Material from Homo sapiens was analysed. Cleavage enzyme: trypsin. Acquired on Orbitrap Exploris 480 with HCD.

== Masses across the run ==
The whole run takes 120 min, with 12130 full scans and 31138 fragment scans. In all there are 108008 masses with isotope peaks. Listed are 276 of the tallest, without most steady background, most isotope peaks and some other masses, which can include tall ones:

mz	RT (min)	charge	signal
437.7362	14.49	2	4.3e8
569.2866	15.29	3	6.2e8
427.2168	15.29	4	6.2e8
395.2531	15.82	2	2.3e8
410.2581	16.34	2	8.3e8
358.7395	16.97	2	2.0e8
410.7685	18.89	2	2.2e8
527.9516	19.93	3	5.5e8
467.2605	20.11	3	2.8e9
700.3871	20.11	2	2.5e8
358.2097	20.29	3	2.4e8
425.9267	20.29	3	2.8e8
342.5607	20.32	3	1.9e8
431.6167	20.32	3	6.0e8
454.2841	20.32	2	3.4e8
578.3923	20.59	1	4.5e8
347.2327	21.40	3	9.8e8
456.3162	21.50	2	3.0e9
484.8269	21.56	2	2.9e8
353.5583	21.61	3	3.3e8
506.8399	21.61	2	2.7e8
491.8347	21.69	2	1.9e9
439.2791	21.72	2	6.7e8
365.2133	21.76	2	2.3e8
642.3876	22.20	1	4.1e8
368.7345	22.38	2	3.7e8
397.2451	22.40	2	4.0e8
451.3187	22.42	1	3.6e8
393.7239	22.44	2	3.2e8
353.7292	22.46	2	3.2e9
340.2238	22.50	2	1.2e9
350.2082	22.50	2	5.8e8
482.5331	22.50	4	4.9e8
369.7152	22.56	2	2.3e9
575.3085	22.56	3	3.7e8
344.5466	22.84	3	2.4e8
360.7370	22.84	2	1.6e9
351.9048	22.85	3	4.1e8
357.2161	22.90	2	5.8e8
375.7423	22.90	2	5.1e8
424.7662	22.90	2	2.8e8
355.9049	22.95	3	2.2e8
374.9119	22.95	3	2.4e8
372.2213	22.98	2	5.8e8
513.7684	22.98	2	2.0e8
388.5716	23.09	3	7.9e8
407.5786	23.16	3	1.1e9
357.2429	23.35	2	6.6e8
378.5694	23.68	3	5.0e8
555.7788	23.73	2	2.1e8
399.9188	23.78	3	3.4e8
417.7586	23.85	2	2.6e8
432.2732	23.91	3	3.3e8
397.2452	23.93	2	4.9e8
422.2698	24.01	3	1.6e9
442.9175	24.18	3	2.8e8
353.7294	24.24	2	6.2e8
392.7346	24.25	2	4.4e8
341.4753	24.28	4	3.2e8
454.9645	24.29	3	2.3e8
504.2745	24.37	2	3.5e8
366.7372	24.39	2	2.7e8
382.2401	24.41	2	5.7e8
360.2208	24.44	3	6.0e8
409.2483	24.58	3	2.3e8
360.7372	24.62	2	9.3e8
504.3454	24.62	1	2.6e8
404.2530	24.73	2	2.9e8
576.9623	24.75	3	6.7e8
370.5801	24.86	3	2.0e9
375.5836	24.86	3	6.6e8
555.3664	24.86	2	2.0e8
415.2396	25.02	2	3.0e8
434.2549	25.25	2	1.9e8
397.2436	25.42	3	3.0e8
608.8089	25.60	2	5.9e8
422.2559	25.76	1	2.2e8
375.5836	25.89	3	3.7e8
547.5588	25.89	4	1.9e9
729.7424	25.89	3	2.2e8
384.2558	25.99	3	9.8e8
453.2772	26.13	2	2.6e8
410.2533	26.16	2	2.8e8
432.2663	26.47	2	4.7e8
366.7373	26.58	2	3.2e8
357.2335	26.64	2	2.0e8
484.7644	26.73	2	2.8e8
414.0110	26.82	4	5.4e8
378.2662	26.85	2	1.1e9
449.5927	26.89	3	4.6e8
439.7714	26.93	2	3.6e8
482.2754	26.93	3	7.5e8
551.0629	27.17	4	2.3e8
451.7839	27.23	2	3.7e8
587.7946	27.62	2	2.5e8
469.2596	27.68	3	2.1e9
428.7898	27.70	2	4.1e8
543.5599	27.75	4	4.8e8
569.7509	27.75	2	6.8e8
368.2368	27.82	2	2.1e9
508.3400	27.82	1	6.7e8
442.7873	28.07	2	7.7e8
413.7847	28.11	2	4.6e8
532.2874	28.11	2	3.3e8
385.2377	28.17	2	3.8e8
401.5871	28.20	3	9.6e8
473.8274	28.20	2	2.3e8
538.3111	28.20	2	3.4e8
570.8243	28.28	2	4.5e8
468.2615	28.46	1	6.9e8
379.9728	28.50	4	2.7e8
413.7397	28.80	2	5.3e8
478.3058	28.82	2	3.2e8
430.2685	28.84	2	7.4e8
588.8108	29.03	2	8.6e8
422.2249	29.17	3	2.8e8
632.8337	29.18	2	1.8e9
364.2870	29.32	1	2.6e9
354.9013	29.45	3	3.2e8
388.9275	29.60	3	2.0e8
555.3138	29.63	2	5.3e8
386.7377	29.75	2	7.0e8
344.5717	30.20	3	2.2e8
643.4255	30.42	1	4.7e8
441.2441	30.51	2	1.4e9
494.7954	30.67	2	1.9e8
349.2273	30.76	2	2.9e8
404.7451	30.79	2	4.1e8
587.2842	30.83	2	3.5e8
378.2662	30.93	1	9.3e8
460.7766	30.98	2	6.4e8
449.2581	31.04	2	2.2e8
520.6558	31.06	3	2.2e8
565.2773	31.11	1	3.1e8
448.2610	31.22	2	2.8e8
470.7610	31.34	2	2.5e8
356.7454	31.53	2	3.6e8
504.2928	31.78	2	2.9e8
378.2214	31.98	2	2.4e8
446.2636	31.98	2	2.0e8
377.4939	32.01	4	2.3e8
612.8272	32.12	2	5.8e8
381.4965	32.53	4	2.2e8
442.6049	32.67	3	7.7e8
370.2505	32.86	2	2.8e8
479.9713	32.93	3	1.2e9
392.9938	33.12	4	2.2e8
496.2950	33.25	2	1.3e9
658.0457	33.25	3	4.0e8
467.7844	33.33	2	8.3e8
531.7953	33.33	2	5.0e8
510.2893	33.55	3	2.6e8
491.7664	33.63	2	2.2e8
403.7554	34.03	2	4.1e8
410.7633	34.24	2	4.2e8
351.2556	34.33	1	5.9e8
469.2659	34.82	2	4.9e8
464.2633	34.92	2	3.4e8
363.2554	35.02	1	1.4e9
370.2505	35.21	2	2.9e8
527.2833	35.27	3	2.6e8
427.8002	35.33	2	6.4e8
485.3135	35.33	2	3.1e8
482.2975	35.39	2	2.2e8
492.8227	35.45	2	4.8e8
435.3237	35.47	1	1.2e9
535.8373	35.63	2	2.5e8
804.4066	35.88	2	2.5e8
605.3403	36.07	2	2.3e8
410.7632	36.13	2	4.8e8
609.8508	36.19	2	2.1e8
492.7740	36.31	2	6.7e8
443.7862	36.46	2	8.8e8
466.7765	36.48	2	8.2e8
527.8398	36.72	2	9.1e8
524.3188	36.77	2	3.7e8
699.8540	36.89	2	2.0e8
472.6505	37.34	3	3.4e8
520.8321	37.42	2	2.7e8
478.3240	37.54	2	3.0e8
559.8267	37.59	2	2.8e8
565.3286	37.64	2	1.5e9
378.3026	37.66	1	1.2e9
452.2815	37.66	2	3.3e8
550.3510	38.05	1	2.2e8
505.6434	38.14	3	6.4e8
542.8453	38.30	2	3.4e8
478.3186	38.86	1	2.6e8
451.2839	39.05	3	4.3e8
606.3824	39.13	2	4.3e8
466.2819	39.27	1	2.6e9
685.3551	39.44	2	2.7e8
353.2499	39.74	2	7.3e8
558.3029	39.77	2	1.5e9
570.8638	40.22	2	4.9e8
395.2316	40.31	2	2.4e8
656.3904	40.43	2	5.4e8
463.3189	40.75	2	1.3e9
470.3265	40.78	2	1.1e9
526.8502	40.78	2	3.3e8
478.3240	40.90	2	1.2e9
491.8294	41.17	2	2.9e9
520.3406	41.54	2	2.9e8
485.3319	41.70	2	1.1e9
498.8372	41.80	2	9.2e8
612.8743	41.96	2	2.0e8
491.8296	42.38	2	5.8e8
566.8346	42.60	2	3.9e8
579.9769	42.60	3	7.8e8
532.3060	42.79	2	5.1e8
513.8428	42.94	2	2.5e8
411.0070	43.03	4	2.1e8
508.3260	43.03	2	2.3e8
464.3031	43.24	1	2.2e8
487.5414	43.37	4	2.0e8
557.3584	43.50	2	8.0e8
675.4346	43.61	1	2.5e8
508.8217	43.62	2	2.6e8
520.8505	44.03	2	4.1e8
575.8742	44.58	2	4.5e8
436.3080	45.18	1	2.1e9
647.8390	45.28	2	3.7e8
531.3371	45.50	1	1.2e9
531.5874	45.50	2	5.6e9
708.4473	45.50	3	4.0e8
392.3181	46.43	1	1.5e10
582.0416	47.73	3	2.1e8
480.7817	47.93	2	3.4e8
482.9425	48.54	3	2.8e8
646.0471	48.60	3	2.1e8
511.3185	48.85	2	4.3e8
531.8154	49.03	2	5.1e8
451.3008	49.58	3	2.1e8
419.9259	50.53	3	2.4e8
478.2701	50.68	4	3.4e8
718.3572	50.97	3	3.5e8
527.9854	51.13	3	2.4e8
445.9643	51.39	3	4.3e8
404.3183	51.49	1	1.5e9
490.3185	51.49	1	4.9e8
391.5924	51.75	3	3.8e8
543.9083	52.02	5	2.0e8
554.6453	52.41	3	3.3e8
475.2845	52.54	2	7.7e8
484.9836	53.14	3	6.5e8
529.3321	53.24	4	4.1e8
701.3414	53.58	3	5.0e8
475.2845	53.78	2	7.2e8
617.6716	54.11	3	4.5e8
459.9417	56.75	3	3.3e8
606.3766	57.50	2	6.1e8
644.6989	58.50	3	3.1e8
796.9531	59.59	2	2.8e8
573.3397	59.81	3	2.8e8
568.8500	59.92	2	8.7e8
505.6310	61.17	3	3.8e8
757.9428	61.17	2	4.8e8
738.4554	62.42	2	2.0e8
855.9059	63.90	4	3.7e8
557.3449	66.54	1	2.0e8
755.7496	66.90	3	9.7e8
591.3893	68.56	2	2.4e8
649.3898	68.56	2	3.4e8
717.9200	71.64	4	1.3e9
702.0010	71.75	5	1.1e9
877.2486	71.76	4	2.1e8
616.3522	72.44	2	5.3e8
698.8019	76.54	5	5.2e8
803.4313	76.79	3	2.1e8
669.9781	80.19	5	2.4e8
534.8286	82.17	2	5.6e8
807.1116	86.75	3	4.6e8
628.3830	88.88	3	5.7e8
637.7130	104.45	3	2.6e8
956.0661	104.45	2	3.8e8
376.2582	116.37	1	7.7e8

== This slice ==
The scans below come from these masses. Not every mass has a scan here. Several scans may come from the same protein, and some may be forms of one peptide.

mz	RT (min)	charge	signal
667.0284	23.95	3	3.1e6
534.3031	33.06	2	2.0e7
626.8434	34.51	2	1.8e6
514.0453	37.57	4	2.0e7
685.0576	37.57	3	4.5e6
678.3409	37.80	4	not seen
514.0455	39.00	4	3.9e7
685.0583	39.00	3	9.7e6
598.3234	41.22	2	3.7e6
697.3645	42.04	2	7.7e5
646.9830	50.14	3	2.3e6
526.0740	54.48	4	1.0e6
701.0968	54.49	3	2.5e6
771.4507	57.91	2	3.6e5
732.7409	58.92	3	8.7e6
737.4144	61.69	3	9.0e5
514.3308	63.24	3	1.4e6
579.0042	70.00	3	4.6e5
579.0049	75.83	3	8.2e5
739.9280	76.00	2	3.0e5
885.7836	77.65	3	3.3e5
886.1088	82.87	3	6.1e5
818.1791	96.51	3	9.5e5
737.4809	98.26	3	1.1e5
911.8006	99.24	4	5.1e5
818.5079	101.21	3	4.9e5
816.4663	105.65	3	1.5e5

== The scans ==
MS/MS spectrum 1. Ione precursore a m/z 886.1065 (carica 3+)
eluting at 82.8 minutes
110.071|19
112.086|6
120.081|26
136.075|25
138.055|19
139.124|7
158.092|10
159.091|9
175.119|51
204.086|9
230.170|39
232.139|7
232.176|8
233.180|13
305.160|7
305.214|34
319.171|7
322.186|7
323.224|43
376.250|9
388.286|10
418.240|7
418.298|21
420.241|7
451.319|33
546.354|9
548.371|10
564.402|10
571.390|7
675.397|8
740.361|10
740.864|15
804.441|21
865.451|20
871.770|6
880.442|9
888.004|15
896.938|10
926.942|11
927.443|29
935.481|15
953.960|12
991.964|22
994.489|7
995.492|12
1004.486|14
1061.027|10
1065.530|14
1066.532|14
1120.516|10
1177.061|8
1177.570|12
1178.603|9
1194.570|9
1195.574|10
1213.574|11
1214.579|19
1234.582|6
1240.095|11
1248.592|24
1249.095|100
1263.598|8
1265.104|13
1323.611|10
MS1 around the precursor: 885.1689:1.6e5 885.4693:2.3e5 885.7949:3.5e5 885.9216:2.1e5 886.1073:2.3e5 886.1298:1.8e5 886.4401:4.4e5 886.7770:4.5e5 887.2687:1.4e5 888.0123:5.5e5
Fragment ions: {"y1": 175.12, "y2": 322.19, "y7": 865.45, "y8": 994.49, "y9": 1065.53, "y10": 1194.57, "y11": 1323.61, "y12 2+": 740.36, "y15 2+": 926.94, "b1": 418.30, "b2": 546.35, "b3": 675.40, "b4": 804.44, "b5": 935.48, "y1-NH3": 158.09, "y2-NH3": 305.16, "prec-NH3 3+": 880.44, "immonium R-NH3": 112.09, "immonium F": 120.08, "tag ion": 305.21, "y12 2+ isotope": 740.86, "y9 isotope": 1066.53, "y10 isotope": 1195.57}
Assignment: (tmtpro)-LQEEMLQ(deam)REEAENTLQSFR [0.95]
Protein: Vimentin (VIM, P08670)

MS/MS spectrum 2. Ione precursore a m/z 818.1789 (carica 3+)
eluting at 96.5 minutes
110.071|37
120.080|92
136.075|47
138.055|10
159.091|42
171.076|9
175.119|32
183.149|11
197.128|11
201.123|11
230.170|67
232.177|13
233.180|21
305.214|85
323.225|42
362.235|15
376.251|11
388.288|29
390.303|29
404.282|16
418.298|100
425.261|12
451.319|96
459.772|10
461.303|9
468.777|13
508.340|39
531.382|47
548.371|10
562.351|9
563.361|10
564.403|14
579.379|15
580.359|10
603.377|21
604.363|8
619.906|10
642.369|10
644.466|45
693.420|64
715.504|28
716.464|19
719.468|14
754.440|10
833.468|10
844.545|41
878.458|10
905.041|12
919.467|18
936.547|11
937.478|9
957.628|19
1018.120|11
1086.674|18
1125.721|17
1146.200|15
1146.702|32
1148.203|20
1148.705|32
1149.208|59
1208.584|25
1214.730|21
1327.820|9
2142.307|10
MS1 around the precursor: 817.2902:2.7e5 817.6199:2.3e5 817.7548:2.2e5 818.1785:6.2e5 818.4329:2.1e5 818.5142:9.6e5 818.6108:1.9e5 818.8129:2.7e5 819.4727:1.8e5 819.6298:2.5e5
Fragment ions: {"y1": 451.32, "y2": 508.34, "y4": 693.42, "y5": 1125.72, "y5 2+": 563.36, "y6 2+": 619.91, "y11 2+": 905.04, "y13 2+": 1018.12, "b1": 418.30, "b2": 531.38, "b3": 644.47, "b4": 715.50, "b5": 844.55, "b6": 957.63, "b7": 1086.67, "b8": 1214.73, "b9": 1327.82, "a1": 390.30, "tag ion": 305.21}
Assignment: (tmtpro)-ILLAELEQLK(tmtpro)GQGK(tmtpro) [0.99]
Protein: Vimentin (VIM, P08670)

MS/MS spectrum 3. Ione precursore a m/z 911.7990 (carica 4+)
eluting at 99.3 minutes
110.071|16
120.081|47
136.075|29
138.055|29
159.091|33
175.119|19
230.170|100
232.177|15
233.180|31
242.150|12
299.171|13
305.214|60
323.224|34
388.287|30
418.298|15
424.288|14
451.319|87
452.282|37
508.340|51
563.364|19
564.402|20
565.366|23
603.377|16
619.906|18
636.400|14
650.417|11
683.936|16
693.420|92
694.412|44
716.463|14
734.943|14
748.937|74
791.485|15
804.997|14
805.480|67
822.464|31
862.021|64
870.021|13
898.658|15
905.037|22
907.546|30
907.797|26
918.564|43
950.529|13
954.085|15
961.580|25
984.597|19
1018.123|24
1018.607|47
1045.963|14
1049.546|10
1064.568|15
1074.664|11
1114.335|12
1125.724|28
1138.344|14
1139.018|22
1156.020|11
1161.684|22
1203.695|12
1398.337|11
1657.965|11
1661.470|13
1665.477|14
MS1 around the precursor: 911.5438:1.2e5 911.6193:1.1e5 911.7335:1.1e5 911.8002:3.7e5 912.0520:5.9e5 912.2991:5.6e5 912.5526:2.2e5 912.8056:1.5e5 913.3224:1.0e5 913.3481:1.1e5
Compared with scan 2, this peptide measures about 1191.65 Da heavier. Shared peaks include that scan's y1, y2, y4, y5, y5 2+, y6 2+, y11 2+ and y13 2+.
Fragment ions: {"y1": 451.32, "y2": 508.34, "y3": 636.40, "y4": 693.42, "y5": 1125.72, "y5 2+": 563.36, "y6 2+": 619.91, "y7 2+": 683.94, "y9 2+": 805.00, "y11 2+": 905.04, "y12 2+": 961.58, "y13 2+": 1018.12, "y14 2+": 1074.66, "b1": 452.28, "b2": 565.37, "b3": 694.41, "b4": 822.46, "b5": 950.53, "b6": 1064.57, "b7 2+": 748.94, "b8 2+": 805.48, "b9 2+": 862.02, "b10 2+": 918.56, "b11 2+": 954.09, "b12 2+": 1018.61, "b15 2+": 1203.70, "b17 3+": 984.60, "a1": 424.29, "prec-NH3 4+": 907.55, "internal-QL": 242.15, "immonium F": 120.08, "tag ion": 305.21, "prec-NH3 4+ isotope": 907.80}
Assignment: (tmtpro)-FLEQQNK(tmtpro)ILLAELEQLK(tmtpro)GQGK(tmtpro) [0.99]
Protein: Vimentin (VIM, P08670)

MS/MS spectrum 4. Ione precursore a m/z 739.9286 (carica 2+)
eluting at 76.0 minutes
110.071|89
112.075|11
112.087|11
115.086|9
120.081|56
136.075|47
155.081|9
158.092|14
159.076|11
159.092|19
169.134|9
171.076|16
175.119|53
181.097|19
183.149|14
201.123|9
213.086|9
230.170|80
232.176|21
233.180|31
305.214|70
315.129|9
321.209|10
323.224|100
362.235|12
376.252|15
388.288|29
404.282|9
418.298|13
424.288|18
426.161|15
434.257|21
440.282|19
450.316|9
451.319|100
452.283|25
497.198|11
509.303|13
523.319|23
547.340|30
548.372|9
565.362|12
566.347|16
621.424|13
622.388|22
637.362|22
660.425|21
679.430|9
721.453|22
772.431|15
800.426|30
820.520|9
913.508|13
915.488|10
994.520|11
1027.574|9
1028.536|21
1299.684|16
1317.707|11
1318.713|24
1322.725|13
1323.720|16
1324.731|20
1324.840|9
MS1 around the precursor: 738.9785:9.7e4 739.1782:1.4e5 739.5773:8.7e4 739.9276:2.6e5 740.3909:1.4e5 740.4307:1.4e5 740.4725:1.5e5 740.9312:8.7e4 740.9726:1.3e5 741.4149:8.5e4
Fragment ions: {"y1": 451.32, "y2": 566.35, "y3": 679.43, "y6": 1027.57, "b1": 452.28, "b2": 523.32, "b3": 637.36, "b4": 800.43, "b5": 913.51, "b6": 1028.54, "a1": 424.29, "a4": 772.43, "immonium F": 120.08, "immonium Y": 136.08, "tag ion": 305.21}
Assignment: (tmtpro)-FANYIDK(tmtpro) [0.99]
Protein: Vimentin (VIM, P08670)

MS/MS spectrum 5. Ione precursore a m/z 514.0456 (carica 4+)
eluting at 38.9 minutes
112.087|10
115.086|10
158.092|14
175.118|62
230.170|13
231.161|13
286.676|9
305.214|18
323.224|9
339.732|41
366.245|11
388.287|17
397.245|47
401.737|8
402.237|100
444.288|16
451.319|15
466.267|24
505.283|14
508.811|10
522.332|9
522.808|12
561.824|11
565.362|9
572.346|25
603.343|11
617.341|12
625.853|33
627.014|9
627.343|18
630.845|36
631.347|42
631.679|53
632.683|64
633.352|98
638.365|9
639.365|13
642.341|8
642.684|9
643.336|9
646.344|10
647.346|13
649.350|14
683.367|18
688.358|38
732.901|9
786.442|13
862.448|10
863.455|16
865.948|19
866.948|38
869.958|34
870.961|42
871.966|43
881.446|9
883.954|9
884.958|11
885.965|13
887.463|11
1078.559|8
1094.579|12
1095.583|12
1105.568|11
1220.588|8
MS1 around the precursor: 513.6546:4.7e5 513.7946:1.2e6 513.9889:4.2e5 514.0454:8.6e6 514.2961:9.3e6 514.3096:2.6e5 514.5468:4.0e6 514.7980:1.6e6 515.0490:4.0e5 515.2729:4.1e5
Fragment ions: {"y1": 175.12, "y3 2+": 339.73, "y4 2+": 397.25, "y6 2+": 505.28, "y7 2+": 561.82, "y8 2+": 625.85, "y9 2+": 683.37, "y10 2+": 732.90, "b1 2+": 231.16, "b4 2+": 402.24, "b5 2+": 466.27, "b6 2+": 522.81, "b8 2+": 630.85, "b9 2+": 688.36, "b10 3+": 603.34, "y1-NH3": 158.09, "y8-NH3 2+": 617.34, "b2-NH3": 572.35, "b2-NH3 2+": 286.68, "b4-NH3": 786.44, "immonium R-NH3": 112.09, "tag ion": 305.21, "b8 2+ isotope": 631.35}
Assignment: (tmtpro)-RQVDQLTN(deam)DK(tmtpro)AR [0.99]
Protein: Vimentin (VIM, P08670)

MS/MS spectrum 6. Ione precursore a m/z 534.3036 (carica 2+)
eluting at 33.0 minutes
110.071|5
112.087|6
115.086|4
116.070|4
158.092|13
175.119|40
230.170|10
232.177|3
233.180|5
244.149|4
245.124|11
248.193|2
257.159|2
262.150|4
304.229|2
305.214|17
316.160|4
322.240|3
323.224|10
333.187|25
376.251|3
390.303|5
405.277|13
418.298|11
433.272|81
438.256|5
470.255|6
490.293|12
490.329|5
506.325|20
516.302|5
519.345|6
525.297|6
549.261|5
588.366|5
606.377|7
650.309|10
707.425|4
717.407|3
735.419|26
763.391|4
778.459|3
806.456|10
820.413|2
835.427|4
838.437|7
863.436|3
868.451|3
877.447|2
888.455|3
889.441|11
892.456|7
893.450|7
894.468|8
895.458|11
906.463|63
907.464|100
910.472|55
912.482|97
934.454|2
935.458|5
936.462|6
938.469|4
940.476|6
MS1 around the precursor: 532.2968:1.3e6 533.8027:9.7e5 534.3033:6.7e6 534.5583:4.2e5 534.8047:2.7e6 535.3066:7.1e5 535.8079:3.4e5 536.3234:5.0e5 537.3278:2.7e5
Fragment ions: {"y1": 175.12, "y2": 262.15, "y3": 333.19, "y5": 549.26, "y6": 650.31, "b1": 418.30, "b2": 519.35, "b3": 606.38, "b4": 735.42, "b5": 806.46, "y1-NH3": 158.09, "y2-NH3": 245.12, "y3-NH3": 316.16, "b3-H2O": 588.37, "b4-H2O": 717.41, "a1": 390.30, "a4": 707.43, "a5": 778.46, "prec-H2O 2+": 525.30, "immonium R-NH3": 112.09, "tag ion": 305.21}
Assignment: (tmtpro)-LTSEASR [0.99]
Protein: Scavenger receptor cysteine-rich type 1 protein M130 (CD163, Q86VB7)

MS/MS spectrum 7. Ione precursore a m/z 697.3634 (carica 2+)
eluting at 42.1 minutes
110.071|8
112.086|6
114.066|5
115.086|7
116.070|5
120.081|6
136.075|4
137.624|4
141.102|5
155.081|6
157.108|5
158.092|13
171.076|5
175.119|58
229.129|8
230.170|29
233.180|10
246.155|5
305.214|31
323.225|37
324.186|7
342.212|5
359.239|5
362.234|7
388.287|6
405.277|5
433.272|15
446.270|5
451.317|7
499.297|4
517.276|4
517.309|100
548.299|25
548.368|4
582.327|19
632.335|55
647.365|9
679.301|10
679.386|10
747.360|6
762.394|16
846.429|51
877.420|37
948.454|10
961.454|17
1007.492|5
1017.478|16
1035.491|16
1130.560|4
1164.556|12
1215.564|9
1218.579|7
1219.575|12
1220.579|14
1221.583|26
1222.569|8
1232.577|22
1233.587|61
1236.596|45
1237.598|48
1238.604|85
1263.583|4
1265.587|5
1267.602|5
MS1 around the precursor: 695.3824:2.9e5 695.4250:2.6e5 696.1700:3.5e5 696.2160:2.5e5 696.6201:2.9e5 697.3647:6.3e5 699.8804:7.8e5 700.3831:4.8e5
Fragment ions: {"y1": 175.12, "y2": 246.16, "y3": 359.24, "y4": 446.27, "y5": 517.31, "y6": 632.34, "y7": 747.36, "y8": 846.43, "y9": 961.45, "b1": 433.27, "b2": 548.30, "b3": 647.37, "b4": 762.39, "b5": 877.42, "b6": 948.45, "b7": 1035.49, "y1-H2O": 157.11, "y1-NH3": 158.09, "y2-NH3": 229.13, "y3-NH3": 342.21, "y5-H2O": 499.30, "b7-H2O": 1017.48, "b8-H2O": 1130.56, "a1": 405.28, "a7": 1007.49, "immonium R-NH3": 112.09, "tag ion": 305.21}
Assignment: (tmtpro)-QDVDN(deam)ASLAR [0.99]
Protein: Vimentin (VIM, P08670)

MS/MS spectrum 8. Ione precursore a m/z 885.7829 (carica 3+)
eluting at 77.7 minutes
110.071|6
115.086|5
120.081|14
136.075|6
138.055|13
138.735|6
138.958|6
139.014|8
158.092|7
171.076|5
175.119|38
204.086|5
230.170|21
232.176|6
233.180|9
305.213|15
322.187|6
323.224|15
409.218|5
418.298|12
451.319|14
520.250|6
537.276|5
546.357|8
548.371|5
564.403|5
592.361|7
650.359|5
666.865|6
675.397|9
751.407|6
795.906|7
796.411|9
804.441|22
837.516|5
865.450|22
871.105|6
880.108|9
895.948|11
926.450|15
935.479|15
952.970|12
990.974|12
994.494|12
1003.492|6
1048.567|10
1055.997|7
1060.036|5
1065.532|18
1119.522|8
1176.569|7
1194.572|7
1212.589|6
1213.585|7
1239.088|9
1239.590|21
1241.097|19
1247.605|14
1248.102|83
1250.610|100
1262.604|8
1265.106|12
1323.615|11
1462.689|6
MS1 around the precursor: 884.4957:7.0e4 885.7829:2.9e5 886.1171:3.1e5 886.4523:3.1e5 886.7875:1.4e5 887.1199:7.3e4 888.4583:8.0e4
Relative to scan 1, this peptide measures about 0.97 Da lighter. Recurring here: scan 1's b5, y1, y2, y7, y8, y9, y10 and y11. Shifted by that mass, divided by the ion's charge: that scan's y15 2+ to 926.45.
Fragment ions: {"y1": 175.12, "y2": 322.19, "y3": 409.22, "y4": 537.28, "y5": 650.36, "y6": 751.41, "y7": 865.45, "y8": 994.49, "y9": 1065.53, "y10": 1194.57, "y11": 1323.62, "y15 2+": 926.45, "y16 2+": 990.97, "y18 2+": 1119.52, "b1": 418.30, "b2": 546.36, "b3": 675.40, "b4": 804.44, "b5": 935.48, "b6": 1048.57, "b8 2+": 666.87, "b10 2+": 795.91, "b12 2+": 895.95, "b13 2+": 952.97, "b14 2+": 1003.49, "b15 2+": 1060.04, "y1-NH3": 158.09, "y4-NH3": 520.25, "y10-H2O": 1176.57, "y12-NH3": 1462.69, "prec-NH3 3+": 880.11, "immonium F": 120.08, "tag ion": 305.21, "b10 2+ isotope": 796.41}
Assignment: (tmtpro)-LQEEMLQREEAENTLQSFR [0.99]
Protein: Vimentin (VIM, P08670)

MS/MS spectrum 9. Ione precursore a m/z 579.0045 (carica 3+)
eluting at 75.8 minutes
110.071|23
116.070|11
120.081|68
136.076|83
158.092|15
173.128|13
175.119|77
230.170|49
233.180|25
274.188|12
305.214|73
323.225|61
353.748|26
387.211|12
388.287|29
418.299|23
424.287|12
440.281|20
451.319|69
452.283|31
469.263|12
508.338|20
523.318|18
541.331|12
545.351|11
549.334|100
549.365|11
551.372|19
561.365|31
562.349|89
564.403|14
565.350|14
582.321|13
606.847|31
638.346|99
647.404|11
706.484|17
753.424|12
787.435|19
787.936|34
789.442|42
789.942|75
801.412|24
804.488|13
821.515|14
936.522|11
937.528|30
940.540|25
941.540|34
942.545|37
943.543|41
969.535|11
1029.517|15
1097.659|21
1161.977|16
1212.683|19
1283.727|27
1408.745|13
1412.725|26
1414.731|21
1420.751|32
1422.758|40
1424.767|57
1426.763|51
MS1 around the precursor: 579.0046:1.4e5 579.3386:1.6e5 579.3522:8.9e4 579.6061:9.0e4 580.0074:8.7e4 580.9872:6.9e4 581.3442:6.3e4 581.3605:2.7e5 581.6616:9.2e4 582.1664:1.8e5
Against scan 4, this peptide measures about 256.15 Da heavier. Recurring here: scan 4's b1 and b2. Moved by the same mass: that scan's y6 to 1283.73 (y8 here).
Fragment ions: {"y1": 175.12, "y2": 274.19, "y3": 706.48, "y3 2+": 353.75, "y4": 821.52, "y6": 1097.66, "y6 2+": 549.33, "y7": 1212.68, "y7 2+": 606.85, "y8": 1283.73, "b1": 452.28, "b2": 523.32, "b3": 638.35, "b4": 801.41, "b6": 1029.52, "y1-NH3": 158.09, "y4-NH3": 804.49, "a1": 424.29, "internal-DK(tmtpro)V": 647.40, "immonium F": 120.08, "immonium Y": 136.08, "tag ion": 305.21}
Assignment: (tmtpro)-FAN(deam)YIDK(tmtpro)VR [0.99]
Protein: Vimentin (VIM, P08670)

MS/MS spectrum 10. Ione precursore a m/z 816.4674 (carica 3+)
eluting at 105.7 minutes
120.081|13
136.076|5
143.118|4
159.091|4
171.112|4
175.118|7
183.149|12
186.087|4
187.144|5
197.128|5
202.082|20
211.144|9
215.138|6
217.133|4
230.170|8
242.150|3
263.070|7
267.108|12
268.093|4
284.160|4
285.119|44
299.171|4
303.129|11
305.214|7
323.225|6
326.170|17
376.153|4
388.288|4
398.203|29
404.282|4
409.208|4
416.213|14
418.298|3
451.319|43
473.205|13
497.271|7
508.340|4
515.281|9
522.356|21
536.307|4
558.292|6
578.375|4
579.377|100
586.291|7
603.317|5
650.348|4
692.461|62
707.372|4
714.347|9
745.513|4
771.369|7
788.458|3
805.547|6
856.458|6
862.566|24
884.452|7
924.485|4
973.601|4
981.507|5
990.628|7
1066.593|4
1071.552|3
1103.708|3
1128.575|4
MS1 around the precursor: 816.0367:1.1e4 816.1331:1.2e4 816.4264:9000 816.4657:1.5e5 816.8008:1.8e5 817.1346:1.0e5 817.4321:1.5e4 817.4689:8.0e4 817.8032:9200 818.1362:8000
Fragment ions: {"y1": 451.32, "y2": 522.36, "y3": 579.38, "y4": 692.46, "y5": 805.55, "y6": 862.57, "y7": 990.63, "y8": 1103.71, "y12 2+": 788.46, "b2": 202.08, "b3": 303.13, "b4": 416.21, "b5": 515.28, "y7-NH3": 973.60, "b3-H2O": 285.12, "b4-H2O": 398.20, "b5-H2O": 497.27, "internal-GI-CO": 143.12, "internal-GI": 171.11, "internal-PL-CO": 183.15, "internal-QG": 186.09, "internal-TI-CO": 187.14, "internal-TI-H2O": 197.13, "internal-PL": 211.14, "internal-TI": 215.14, "internal-LQ": 242.15, "internal-DM(ox)": 263.07, "internal-LQG": 299.17, "internal-PID": 326.17, "internal-IDM(ox)": 376.15, "internal-PIDM(ox)": 473.21, "internal-PLPID": 536.31, "internal-PIDM(ox)L": 586.29, "internal-PIDM(ox)LQ": 714.35, "immonium F": 120.08, "tag ion": 305.21}
Assignment: NSTIVFPLPIDM(ox)LQGIIGAK(tmtpro) [0.75] / NSTIVFPLP(ox)IDMLQGIIGAK(tmtpro) [0.20]
Same sequence; the site is what is uncertain.
Protein: Stomatin (STOM, P27105)

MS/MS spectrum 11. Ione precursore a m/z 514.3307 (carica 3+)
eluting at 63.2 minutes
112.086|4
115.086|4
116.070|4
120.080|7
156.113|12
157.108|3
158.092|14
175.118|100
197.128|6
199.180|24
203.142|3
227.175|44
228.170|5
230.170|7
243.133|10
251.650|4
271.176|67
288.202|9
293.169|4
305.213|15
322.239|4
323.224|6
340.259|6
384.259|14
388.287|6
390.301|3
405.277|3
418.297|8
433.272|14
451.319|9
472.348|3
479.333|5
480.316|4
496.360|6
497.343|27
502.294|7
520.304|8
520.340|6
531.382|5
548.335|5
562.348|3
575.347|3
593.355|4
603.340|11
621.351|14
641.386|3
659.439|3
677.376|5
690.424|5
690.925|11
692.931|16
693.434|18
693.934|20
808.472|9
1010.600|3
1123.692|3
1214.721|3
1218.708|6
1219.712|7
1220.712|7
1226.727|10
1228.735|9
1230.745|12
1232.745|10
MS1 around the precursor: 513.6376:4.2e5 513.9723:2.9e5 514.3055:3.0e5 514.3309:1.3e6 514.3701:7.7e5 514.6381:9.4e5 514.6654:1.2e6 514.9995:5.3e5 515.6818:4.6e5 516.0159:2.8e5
Fragment ions: {"y1": 175.12, "y6": 1010.60, "y7": 1123.69, "y7 2+": 562.35, "b1": 418.30, "b2": 531.38, "b3": 659.44, "y1-H2O": 157.11, "y1-NH3": 158.09, "a1": 390.30, "immonium R-NH3": 112.09, "immonium F": 120.08, "tag ion": 305.21}
Assignment: (tmtpro)-ILQAGFK(tmtpro)R [0.90]
Protein: Microtubule-associated protein RP/EB family member 1 (MAPRE1, Q15691)

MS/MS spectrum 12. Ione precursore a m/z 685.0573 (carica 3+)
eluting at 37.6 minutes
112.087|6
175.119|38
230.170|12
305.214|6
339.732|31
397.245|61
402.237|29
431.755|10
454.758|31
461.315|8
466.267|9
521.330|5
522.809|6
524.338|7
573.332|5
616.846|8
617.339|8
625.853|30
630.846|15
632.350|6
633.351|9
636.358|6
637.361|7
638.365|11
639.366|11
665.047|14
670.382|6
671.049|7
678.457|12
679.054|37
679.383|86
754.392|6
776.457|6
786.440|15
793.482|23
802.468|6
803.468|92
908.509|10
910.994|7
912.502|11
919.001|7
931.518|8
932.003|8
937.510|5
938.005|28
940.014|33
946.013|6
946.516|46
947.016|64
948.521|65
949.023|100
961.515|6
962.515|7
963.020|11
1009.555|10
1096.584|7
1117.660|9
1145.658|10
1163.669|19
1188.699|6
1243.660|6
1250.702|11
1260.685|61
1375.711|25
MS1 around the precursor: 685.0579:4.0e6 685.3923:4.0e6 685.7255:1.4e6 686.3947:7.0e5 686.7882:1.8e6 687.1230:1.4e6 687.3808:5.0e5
Same neutral mass as scan 5, at another charge. Recurring here: scan 5's b4 2+, b5 2+, b6 2+, b8 2+, y1, y3 2+, y4 2+ and y8 2+.
Fragment ions: {"y1": 175.12, "y3": 678.46, "y3 2+": 339.73, "y4": 793.48, "y4 2+": 397.25, "y5": 908.51, "y5 2+": 454.76, "y6": 1009.56, "y8": 1250.70, "y8 2+": 625.85, "b1": 461.32, "b4": 803.47, "b4 2+": 402.24, "b5": 931.52, "b5 2+": 466.27, "b6 2+": 522.81, "b7": 1145.66, "b7 2+": 573.33, "b8": 1260.69, "b8 2+": 630.85, "b9": 1375.71, "y4-NH3": 776.46, "y8-H2O 2+": 616.85, "y8-NH3 2+": 617.34, "b4-NH3": 786.44, "b8-NH3": 1243.66, "a7": 1117.66, "prec-H2O 3+": 679.05, "prec-NH3 3+": 679.38, "immonium R-NH3": 112.09, "tag ion": 305.21}
Assignment: (tmtpro)-RQVDQLTN(deam)DK(tmtpro)AR [0.99]
Protein: Vimentin (VIM, P08670)

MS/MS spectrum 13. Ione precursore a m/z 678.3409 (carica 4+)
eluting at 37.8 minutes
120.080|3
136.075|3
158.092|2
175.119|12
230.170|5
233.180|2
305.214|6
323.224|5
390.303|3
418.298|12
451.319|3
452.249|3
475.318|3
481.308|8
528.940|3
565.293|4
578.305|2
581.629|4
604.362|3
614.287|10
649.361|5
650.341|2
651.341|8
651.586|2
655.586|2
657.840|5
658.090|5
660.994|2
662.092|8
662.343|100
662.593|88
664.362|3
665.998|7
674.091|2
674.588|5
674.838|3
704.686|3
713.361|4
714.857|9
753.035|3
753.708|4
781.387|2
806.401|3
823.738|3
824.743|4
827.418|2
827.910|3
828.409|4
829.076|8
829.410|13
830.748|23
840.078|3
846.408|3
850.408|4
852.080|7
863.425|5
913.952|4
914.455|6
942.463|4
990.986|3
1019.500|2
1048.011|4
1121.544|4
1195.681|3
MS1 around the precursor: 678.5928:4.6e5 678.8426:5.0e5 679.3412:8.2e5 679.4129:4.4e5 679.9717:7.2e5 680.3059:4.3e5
Fragment ions: {"y1": 175.12, "y5": 565.29, "y6": 664.36, "y7": 827.42, "y8": 914.46, "y13 2+": 714.86, "y14 3+": 528.94, "y16 3+": 581.63, "y21 3+": 704.69, "y22 3+": 753.71, "b1": 452.25, "b4": 713.36, "b16 2+": 942.46, "y1-NH3": 158.09, "y15-NH3 2+": 827.91, "y16-NH3 2+": 863.43, "y17-NH3 2+": 913.95, "y19-NH3 2+": 990.99, "y20-NH3 2+": 1019.50, "y21-NH3 2+": 1048.01, "y22-NH3 2+": 1121.54, "b4-CH4SO": 649.36, "prec-CH4SO 4+": 662.34, "prec-NH3 4+": 674.09, "immonium F": 120.08, "immonium Y": 136.08, "tag ion": 305.21, "prec-CH4SO 4+ isotope": 662.59, "y15-NH3 2+ isotope": 828.41}
Assignment: (tmtpro)-M(ox)FGGPGTASRPSSSRSYVTTSTR [0.99]
Protein: Vimentin (VIM, P08670)

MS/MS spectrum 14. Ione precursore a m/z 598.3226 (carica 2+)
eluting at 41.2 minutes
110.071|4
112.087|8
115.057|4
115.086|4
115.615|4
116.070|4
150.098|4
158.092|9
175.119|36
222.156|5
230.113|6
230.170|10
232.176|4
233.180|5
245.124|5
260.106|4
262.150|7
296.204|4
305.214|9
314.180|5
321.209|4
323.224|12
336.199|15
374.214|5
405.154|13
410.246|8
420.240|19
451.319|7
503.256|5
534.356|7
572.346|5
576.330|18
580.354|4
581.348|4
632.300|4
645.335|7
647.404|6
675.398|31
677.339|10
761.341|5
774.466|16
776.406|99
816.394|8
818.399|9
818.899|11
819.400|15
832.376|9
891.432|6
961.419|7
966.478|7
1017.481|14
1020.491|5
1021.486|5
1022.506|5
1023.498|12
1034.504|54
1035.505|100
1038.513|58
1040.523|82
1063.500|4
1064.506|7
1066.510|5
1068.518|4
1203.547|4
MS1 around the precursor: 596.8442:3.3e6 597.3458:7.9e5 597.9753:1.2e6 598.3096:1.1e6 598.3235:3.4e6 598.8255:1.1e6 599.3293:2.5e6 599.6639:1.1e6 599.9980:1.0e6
Fragment ions: {"y1": 175.12, "y2": 262.15, "y6": 677.34, "y7": 776.41, "b1": 420.24, "b3": 576.33, "b4": 675.40, "b5": 774.47, "y1-NH3": 158.09, "y2-NH3": 245.12, "y3-NH3": 405.15, "a4": 647.40, "immonium R-NH3": 112.09, "tag ion": 305.21}
Assignment: (tmtpro)-DVGVVC(cam)SR [0.99]
Protein: Scavenger receptor cysteine-rich type 1 protein M130 (CD163, Q86VB7)

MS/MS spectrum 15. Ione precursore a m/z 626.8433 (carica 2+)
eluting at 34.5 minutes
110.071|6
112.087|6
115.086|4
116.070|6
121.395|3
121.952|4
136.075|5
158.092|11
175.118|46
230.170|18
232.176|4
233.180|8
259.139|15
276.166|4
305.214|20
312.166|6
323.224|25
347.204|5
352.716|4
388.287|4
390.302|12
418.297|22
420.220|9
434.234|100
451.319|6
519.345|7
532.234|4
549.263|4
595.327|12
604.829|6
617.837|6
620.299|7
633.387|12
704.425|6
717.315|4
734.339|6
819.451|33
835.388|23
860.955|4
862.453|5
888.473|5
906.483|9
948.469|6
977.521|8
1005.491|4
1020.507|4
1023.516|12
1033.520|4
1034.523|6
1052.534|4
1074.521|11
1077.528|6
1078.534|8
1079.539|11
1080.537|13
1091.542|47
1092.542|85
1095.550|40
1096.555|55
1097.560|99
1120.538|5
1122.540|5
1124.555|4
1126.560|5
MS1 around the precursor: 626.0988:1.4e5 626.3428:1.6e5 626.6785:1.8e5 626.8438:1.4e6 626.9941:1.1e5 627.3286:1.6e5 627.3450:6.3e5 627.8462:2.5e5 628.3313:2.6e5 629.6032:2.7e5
Fragment ions: {"y1": 175.12, "y2": 276.17, "y3": 347.20, "y4": 434.23, "y5": 549.26, "y6": 620.30, "y7": 734.34, "y8": 835.39, "b1": 418.30, "b2": 519.35, "b3": 633.39, "b4": 704.43, "b5": 819.45, "b6": 906.48, "b7": 977.52, "y1-NH3": 158.09, "y2-NH3": 259.14, "y5-NH3": 532.23, "y7-NH3": 717.32, "b6-H2O": 888.47, "a1": 390.30, "prec-H2O 2+": 617.84, "immonium R-NH3": 112.09, "tag ion": 305.21}
Assignment: (tmtpro)-ITNADSATR [0.99]
Protein: Stomatin (STOM, P27105)

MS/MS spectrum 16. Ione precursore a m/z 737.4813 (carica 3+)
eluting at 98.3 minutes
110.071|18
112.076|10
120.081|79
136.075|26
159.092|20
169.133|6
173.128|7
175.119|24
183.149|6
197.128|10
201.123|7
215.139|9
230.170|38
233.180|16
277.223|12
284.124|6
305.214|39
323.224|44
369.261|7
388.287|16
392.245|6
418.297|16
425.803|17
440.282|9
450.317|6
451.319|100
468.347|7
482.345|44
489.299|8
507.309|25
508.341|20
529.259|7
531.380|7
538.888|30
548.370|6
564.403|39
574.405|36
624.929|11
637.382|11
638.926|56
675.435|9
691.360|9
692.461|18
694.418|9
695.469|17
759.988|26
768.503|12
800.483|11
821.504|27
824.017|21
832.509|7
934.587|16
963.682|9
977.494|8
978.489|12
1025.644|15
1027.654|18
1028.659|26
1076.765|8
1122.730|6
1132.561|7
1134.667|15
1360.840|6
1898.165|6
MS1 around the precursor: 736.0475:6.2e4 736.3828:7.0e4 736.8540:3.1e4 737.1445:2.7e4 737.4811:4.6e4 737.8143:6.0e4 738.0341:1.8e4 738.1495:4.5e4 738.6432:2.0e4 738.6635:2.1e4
Fragment ions: {"y1": 451.32, "y2": 564.40, "y3": 692.46, "y4": 821.50, "y5": 934.59, "y7": 1134.67, "y9": 1360.84, "b1 2+": 369.26, "b2 2+": 425.80, "b3": 963.68, "b3 2+": 482.35, "b4": 1076.77, "b4 2+": 538.89, "b5 2+": 574.41, "b6 2+": 638.93, "b7 2+": 695.47, "b8 2+": 759.99, "b9 2+": 824.02, "y3-NH3": 675.44, "tag ion": 305.21}
Assignment: (tmtpro)-K(tmtpro)ILLAELEQLK(tmtpro) [0.99]
Protein: Vimentin (VIM, P08670)

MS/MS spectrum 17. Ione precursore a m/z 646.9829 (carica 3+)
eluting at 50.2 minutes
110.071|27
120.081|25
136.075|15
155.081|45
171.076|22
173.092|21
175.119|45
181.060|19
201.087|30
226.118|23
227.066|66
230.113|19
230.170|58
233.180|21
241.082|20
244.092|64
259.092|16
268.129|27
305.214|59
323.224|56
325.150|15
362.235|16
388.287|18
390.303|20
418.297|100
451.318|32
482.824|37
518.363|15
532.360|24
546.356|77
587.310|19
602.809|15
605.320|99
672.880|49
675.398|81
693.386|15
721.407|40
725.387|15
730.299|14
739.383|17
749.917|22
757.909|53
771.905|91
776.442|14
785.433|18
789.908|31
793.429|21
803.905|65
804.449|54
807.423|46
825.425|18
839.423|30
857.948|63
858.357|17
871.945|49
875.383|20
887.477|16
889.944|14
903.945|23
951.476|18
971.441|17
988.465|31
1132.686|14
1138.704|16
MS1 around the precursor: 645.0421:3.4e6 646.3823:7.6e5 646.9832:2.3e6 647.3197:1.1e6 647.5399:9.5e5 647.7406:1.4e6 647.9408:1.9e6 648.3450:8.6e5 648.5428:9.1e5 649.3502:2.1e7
Compared with scan 8, the neutral mass is about 716.40 Da lighter. Recurring here: that scan's b1, b2 and b3.
Fragment ions: {"y7": 875.38, "y8": 988.47, "b1": 418.30, "b2": 546.36, "b3": 675.40, "b5": 951.48, "b9 2+": 739.38, "b10 2+": 803.91, "b11 2+": 839.42, "b12 2+": 903.95, "y2-H2O": 244.09, "y6-NH3": 730.30, "y7-NH3": 858.36, "y8-NH3": 971.44, "b5-CH4SO": 887.48, "a1": 390.30, "a2": 518.36, "tag ion": 305.21}
Assignment: (tmtpro)-LQEEM(ox)LQREEAEN [0.99]
Protein: Vimentin (VIM, P08670)

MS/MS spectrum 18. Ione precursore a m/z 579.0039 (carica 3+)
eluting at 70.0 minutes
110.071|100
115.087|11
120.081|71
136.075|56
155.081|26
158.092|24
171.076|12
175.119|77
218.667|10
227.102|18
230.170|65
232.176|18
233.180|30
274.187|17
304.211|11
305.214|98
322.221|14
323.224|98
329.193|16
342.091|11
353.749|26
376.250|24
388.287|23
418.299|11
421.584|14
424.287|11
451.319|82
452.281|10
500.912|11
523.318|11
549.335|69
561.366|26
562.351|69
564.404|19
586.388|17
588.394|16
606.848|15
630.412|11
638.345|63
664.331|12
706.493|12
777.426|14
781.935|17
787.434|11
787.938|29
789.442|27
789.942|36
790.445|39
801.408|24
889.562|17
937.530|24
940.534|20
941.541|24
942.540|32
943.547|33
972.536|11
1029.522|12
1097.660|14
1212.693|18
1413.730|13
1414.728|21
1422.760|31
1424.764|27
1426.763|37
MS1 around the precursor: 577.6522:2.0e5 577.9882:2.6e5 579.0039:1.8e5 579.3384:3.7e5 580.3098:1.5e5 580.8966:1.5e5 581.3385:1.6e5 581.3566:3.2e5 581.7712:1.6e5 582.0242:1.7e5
The same precursor as scan 9, but 6 min earlier. The peaks in common include scan 9's y1, y2, y3, y3 2+, y6, y6 2+, y7 and y7 2+.
Fragment ions: {"y1": 175.12, "y2": 274.19, "y3": 706.49, "y3 2+": 353.75, "y6": 1097.66, "y6 2+": 549.34, "y7": 1212.69, "y7 2+": 606.85, "b1": 452.28, "b2": 523.32, "b3": 638.35, "b4": 801.41, "b6": 1029.52, "y1-NH3": 158.09, "a1": 424.29, "immonium F": 120.08, "immonium Y": 136.08, "tag ion": 305.21}
Assignment: (tmtpro)-FAN(deam)YIDK(tmtpro)VR [0.99]
Protein: Vimentin (VIM, P08670)

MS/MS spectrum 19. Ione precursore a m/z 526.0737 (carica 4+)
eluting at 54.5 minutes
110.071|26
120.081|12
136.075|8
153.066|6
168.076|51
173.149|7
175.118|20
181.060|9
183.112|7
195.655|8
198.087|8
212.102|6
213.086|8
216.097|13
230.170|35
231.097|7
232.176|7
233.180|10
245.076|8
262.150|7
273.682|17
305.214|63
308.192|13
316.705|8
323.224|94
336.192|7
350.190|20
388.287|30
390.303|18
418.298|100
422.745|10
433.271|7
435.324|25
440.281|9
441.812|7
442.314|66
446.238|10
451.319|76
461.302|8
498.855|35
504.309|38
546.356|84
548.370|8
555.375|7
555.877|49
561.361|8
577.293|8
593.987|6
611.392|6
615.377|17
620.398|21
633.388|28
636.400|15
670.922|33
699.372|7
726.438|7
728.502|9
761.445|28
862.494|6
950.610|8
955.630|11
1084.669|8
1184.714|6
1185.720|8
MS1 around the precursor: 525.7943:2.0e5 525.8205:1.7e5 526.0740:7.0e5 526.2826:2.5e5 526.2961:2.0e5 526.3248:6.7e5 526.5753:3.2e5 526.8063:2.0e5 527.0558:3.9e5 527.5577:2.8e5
Fragment ions: {"y1": 451.32, "y2 2+": 442.31, "y3 2+": 498.86, "y4 2+": 555.88, "y5 2+": 620.40, "y6 2+": 670.92, "b1": 418.30, "b2": 546.36, "b3": 633.39, "b4": 761.45, "b5": 862.49, "y5-H2O 2+": 611.39, "y7-NH3 2+": 726.44, "b3-H2O": 615.38, "a1": 390.30, "internal-QS-H2O": 198.09, "internal-TE-H2O": 213.09, "internal-QS": 216.10, "internal-TE": 231.10, "tag ion": 305.21}
Assignment: (tmtpro)-LQSQTENLK(tmtpro)K(tmtpro) [0.99]
Protein: Keratin, type II cytoskeletal 78 (KRT78, Q8N1N4) (or a close relative), a common contaminant

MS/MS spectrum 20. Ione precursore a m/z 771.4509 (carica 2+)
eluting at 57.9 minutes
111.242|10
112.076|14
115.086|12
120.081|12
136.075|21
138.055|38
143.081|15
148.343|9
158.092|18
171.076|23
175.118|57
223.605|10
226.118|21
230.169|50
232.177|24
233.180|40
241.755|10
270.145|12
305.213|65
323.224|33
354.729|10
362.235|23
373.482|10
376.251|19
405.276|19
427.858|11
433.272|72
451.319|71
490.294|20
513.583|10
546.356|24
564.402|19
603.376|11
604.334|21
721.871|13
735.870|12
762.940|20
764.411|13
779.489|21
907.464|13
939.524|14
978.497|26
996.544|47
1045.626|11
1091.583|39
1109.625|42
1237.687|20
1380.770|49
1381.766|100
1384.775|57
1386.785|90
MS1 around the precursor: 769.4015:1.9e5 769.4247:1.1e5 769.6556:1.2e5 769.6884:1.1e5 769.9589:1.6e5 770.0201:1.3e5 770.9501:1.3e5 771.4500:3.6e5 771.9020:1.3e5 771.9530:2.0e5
Fragment ions: {"y1": 451.32, "y2": 564.40, "y5": 779.49, "y6": 939.52, "y7": 996.54, "y8": 1109.63, "b1": 433.27, "b2": 546.36, "b3": 603.38, "b6": 907.46, "b7": 978.50, "b8": 1091.58, "a1": 405.28, "prec-NH3 2+": 762.94, "tag ion": 305.21}
Assignment: (tmtpro)-QLGC(cam)GSALK(tmtpro) [0.99]
Protein: Scavenger receptor cysteine-rich type 1 protein M130 (CD163, Q86VB7)

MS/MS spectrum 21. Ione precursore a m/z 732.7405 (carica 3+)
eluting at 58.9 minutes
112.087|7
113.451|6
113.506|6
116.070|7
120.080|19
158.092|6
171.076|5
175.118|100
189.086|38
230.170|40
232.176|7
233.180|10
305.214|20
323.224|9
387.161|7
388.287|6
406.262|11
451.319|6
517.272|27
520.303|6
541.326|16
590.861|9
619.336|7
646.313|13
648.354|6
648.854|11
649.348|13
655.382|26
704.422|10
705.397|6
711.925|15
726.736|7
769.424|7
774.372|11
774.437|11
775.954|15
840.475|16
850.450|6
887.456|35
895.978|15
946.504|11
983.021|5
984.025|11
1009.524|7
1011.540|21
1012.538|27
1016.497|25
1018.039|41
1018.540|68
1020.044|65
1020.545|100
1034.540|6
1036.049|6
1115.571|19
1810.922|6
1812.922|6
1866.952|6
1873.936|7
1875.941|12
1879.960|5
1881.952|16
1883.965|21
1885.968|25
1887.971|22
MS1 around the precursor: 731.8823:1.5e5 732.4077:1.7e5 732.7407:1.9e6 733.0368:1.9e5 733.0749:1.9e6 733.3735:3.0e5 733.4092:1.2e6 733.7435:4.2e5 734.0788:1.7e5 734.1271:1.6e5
Fragment ions: {"y1": 175.12, "y4": 517.27, "y5": 646.31, "y6": 774.37, "y7": 887.46, "y8": 1016.50, "y9": 1115.57, "y10 2+": 774.44, "y12 2+": 895.98, "b1": 406.26, "b2": 520.30, "b3": 649.35, "b4 2+": 541.33, "b5 2+": 590.86, "b6 2+": 655.38, "b7 2+": 711.93, "b8 2+": 775.95, "b9 2+": 840.48, "y1-NH3": 158.09, "y3-NH3": 387.16, "prec-H2O 3+": 726.74, "immonium R-NH3": 112.09, "tag ion": 305.21}
Assignment: (tmtpro)-TNEK(tmtpro)VELQELNDR [0.99]
Protein: Vimentin (VIM, P08670) (or a close relative)

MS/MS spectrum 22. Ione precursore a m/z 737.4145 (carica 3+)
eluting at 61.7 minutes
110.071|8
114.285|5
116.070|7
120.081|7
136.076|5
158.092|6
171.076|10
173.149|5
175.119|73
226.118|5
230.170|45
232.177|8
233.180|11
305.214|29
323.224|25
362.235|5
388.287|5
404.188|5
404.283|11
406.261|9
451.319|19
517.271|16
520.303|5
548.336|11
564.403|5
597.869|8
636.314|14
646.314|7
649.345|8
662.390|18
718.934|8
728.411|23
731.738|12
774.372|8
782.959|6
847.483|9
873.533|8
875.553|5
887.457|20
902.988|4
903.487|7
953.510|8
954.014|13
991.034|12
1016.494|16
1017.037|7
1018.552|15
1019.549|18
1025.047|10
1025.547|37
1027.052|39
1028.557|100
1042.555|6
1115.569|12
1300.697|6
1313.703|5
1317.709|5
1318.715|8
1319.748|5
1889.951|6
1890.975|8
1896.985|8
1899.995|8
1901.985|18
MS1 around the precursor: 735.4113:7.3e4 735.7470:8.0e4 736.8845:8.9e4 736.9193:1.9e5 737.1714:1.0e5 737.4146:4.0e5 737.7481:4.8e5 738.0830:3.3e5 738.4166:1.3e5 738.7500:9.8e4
Against scan 21, this peptide measures about 14.02 Da heavier. Shared peaks include scan 21's b2, y1, y4, y5, y6, y7, y8 and y9. Shifted by that mass, divided by the ion's charge: that scan's b4 2+ to 548.34, b5 2+ to 597.87, b6 2+ to 662.39, b7 2+ to 718.93, b8 2+ to 782.96.
Fragment ions: {"y1": 175.12, "y3": 404.19, "y4": 517.27, "y5": 646.31, "y6": 774.37, "y7": 887.46, "y8": 1016.49, "y9": 1115.57, "y12 2+": 902.99, "b1": 406.26, "b2": 520.30, "b4 2+": 548.34, "b5 2+": 597.87, "b6 2+": 662.39, "b7 2+": 718.93, "b8 2+": 782.96, "b9 2+": 847.48, "b12 2+": 1018.55, "y1-NH3": 158.09, "prec-NH3 3+": 731.74, "tag ion": 305.21, "y12 2+ isotope": 903.49}
Assignment: (tmtpro)-TNE(me)K(tmtpro)VELQELNDR [0.90]
Protein: Vimentin (VIM, P08670) (or a close relative)

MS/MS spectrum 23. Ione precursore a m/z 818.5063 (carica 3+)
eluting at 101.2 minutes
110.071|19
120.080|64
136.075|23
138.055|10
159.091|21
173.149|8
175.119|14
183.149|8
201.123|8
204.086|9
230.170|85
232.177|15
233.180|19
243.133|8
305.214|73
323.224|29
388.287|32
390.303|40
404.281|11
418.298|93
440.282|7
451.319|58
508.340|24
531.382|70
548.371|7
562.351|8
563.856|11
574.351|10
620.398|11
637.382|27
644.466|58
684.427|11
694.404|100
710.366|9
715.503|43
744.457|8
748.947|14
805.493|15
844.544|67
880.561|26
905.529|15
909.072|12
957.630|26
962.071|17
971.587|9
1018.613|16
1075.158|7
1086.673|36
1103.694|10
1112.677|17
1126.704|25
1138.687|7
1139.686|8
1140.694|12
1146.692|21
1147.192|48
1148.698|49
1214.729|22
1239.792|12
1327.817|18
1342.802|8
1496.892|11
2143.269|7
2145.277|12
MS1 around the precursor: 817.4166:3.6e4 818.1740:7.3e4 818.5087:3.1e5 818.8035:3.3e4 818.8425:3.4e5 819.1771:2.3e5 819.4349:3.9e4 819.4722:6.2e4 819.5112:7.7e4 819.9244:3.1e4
Against scan 2, the neutral mass is about 0.98 Da heavier. Recurring here: that scan's b4, b5, b6, b7, b8, b9, y1 and y2. Moved by the same mass, divided by the ion's charge: scan 2's y4 to 694.40, y5 to 1126.70, y5 2+ to 563.86, y6 2+ to 620.40, y11 2+ to 905.53.
Fragment ions: {"y1": 451.32, "y2": 508.34, "y3": 637.38, "y4": 694.40, "y5": 1126.70, "y5 2+": 563.86, "y6": 1239.79, "y6 2+": 620.40, "y7 2+": 684.43, "y8": 1496.89, "y8 2+": 748.95, "y9 2+": 805.49, "y11 2+": 905.53, "y12 2+": 962.07, "y13 2+": 1018.61, "b1": 418.30, "b2": 531.38, "b3": 644.47, "b4": 715.50, "b5": 844.54, "b6": 957.63, "b7": 1086.67, "b8": 1214.73, "b9": 1327.82, "b10 2+": 880.56, "b11 2+": 909.07, "a1": 390.30, "internal-EL": 243.13, "tag ion": 305.21}
Assignment: (tmtpro)-ILLAELEQLK(tmtpro)GQ(deam)GK(tmtpro) [0.99]
Protein: Vimentin (VIM, P08670)

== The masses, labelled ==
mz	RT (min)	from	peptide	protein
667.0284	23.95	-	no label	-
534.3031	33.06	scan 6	(tmtpro)-LTSEASR	CD163
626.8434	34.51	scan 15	(tmtpro)-ITNADSATR	STOM
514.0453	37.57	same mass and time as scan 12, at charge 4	(tmtpro)-RQVDQLTN(deam)DK(tmtpro)AR	VIM
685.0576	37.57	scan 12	(tmtpro)-RQVDQLTN(deam)DK(tmtpro)AR	VIM
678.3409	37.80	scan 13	(tmtpro)-M(ox)FGGPGTASRPSSSRSYVTTSTR	VIM
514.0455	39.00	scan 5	(tmtpro)-RQVDQLTN(deam)DK(tmtpro)AR	VIM
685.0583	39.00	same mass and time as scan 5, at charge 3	(tmtpro)-RQVDQLTN(deam)DK(tmtpro)AR	VIM
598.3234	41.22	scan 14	(tmtpro)-DVGVVC(cam)SR	CD163
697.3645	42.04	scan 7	(tmtpro)-QDVDN(deam)ASLAR	VIM
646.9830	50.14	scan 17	(tmtpro)-LQEEM(ox)LQREEAEN	VIM
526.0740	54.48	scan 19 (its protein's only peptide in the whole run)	(tmtpro)-LQSQTENLK(tmtpro)K(tmtpro)	KRT78 (or a close relative), a contaminant (rests on one peptide)
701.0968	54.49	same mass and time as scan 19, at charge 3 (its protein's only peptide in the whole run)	(tmtpro)-LQSQTENLK(tmtpro)K(tmtpro)	KRT78 (or a close relative), a contaminant (rests on one peptide)
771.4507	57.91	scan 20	(tmtpro)-QLGC(cam)GSALK(tmtpro)	CD163
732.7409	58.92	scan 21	(tmtpro)-TNEK(tmtpro)VELQELNDR	VIM (or a close relative)
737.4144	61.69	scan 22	(tmtpro)-TNE(me)K(tmtpro)VELQELNDR	VIM (or a close relative)
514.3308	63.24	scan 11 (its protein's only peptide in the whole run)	(tmtpro)-ILQAGFK(tmtpro)R	MAPRE1 (rests on one peptide)
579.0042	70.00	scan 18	(tmtpro)-FAN(deam)YIDK(tmtpro)VR	VIM
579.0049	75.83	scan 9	(tmtpro)-FAN(deam)YIDK(tmtpro)VR	VIM
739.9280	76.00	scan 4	(tmtpro)-FANYIDK(tmtpro)	VIM
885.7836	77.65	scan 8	(tmtpro)-LQEEMLQREEAENTLQSFR	VIM
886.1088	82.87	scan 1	(tmtpro)-LQEEMLQ(deam)REEAENTLQSFR	VIM
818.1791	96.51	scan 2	(tmtpro)-ILLAELEQLK(tmtpro)GQGK(tmtpro)	VIM
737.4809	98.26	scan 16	(tmtpro)-K(tmtpro)ILLAELEQLK(tmtpro)	VIM
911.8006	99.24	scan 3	(tmtpro)-FLEQQNK(tmtpro)ILLAELEQLK(tmtpro)GQGK(tmtpro)	VIM
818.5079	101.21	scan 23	(tmtpro)-ILLAELEQLK(tmtpro)GQ(deam)GK(tmtpro)	VIM
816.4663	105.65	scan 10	NSTIVFPLPIDM(ox)LQGIIGAK(tmtpro) (site uncertain)	STOM

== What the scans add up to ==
- Scans 1, 2, 3, 4, 5, 7, 8, 9, 12, 13, 16, 17, 18, 21, 22 and 23: 11 peptides of Vimentin (VIM, P08670). These scans cover residues 14-36, 101-143, 159-170 and 189-217 of its 466 residues. 1 of the peptides could also come from a close relative.
- Scans 6, 14 and 20: 3 peptides of Scavenger receptor cysteine-rich type 1 protein M130 (CD163, Q86VB7). These scans cover residues 413-421, 572-579 and 826-832 of its 1156 residues.
- Scans 10 and 15: 2 peptides of Stomatin (STOM, P27105). These scans cover residues 136-144 and 264-283 of its 288 residues.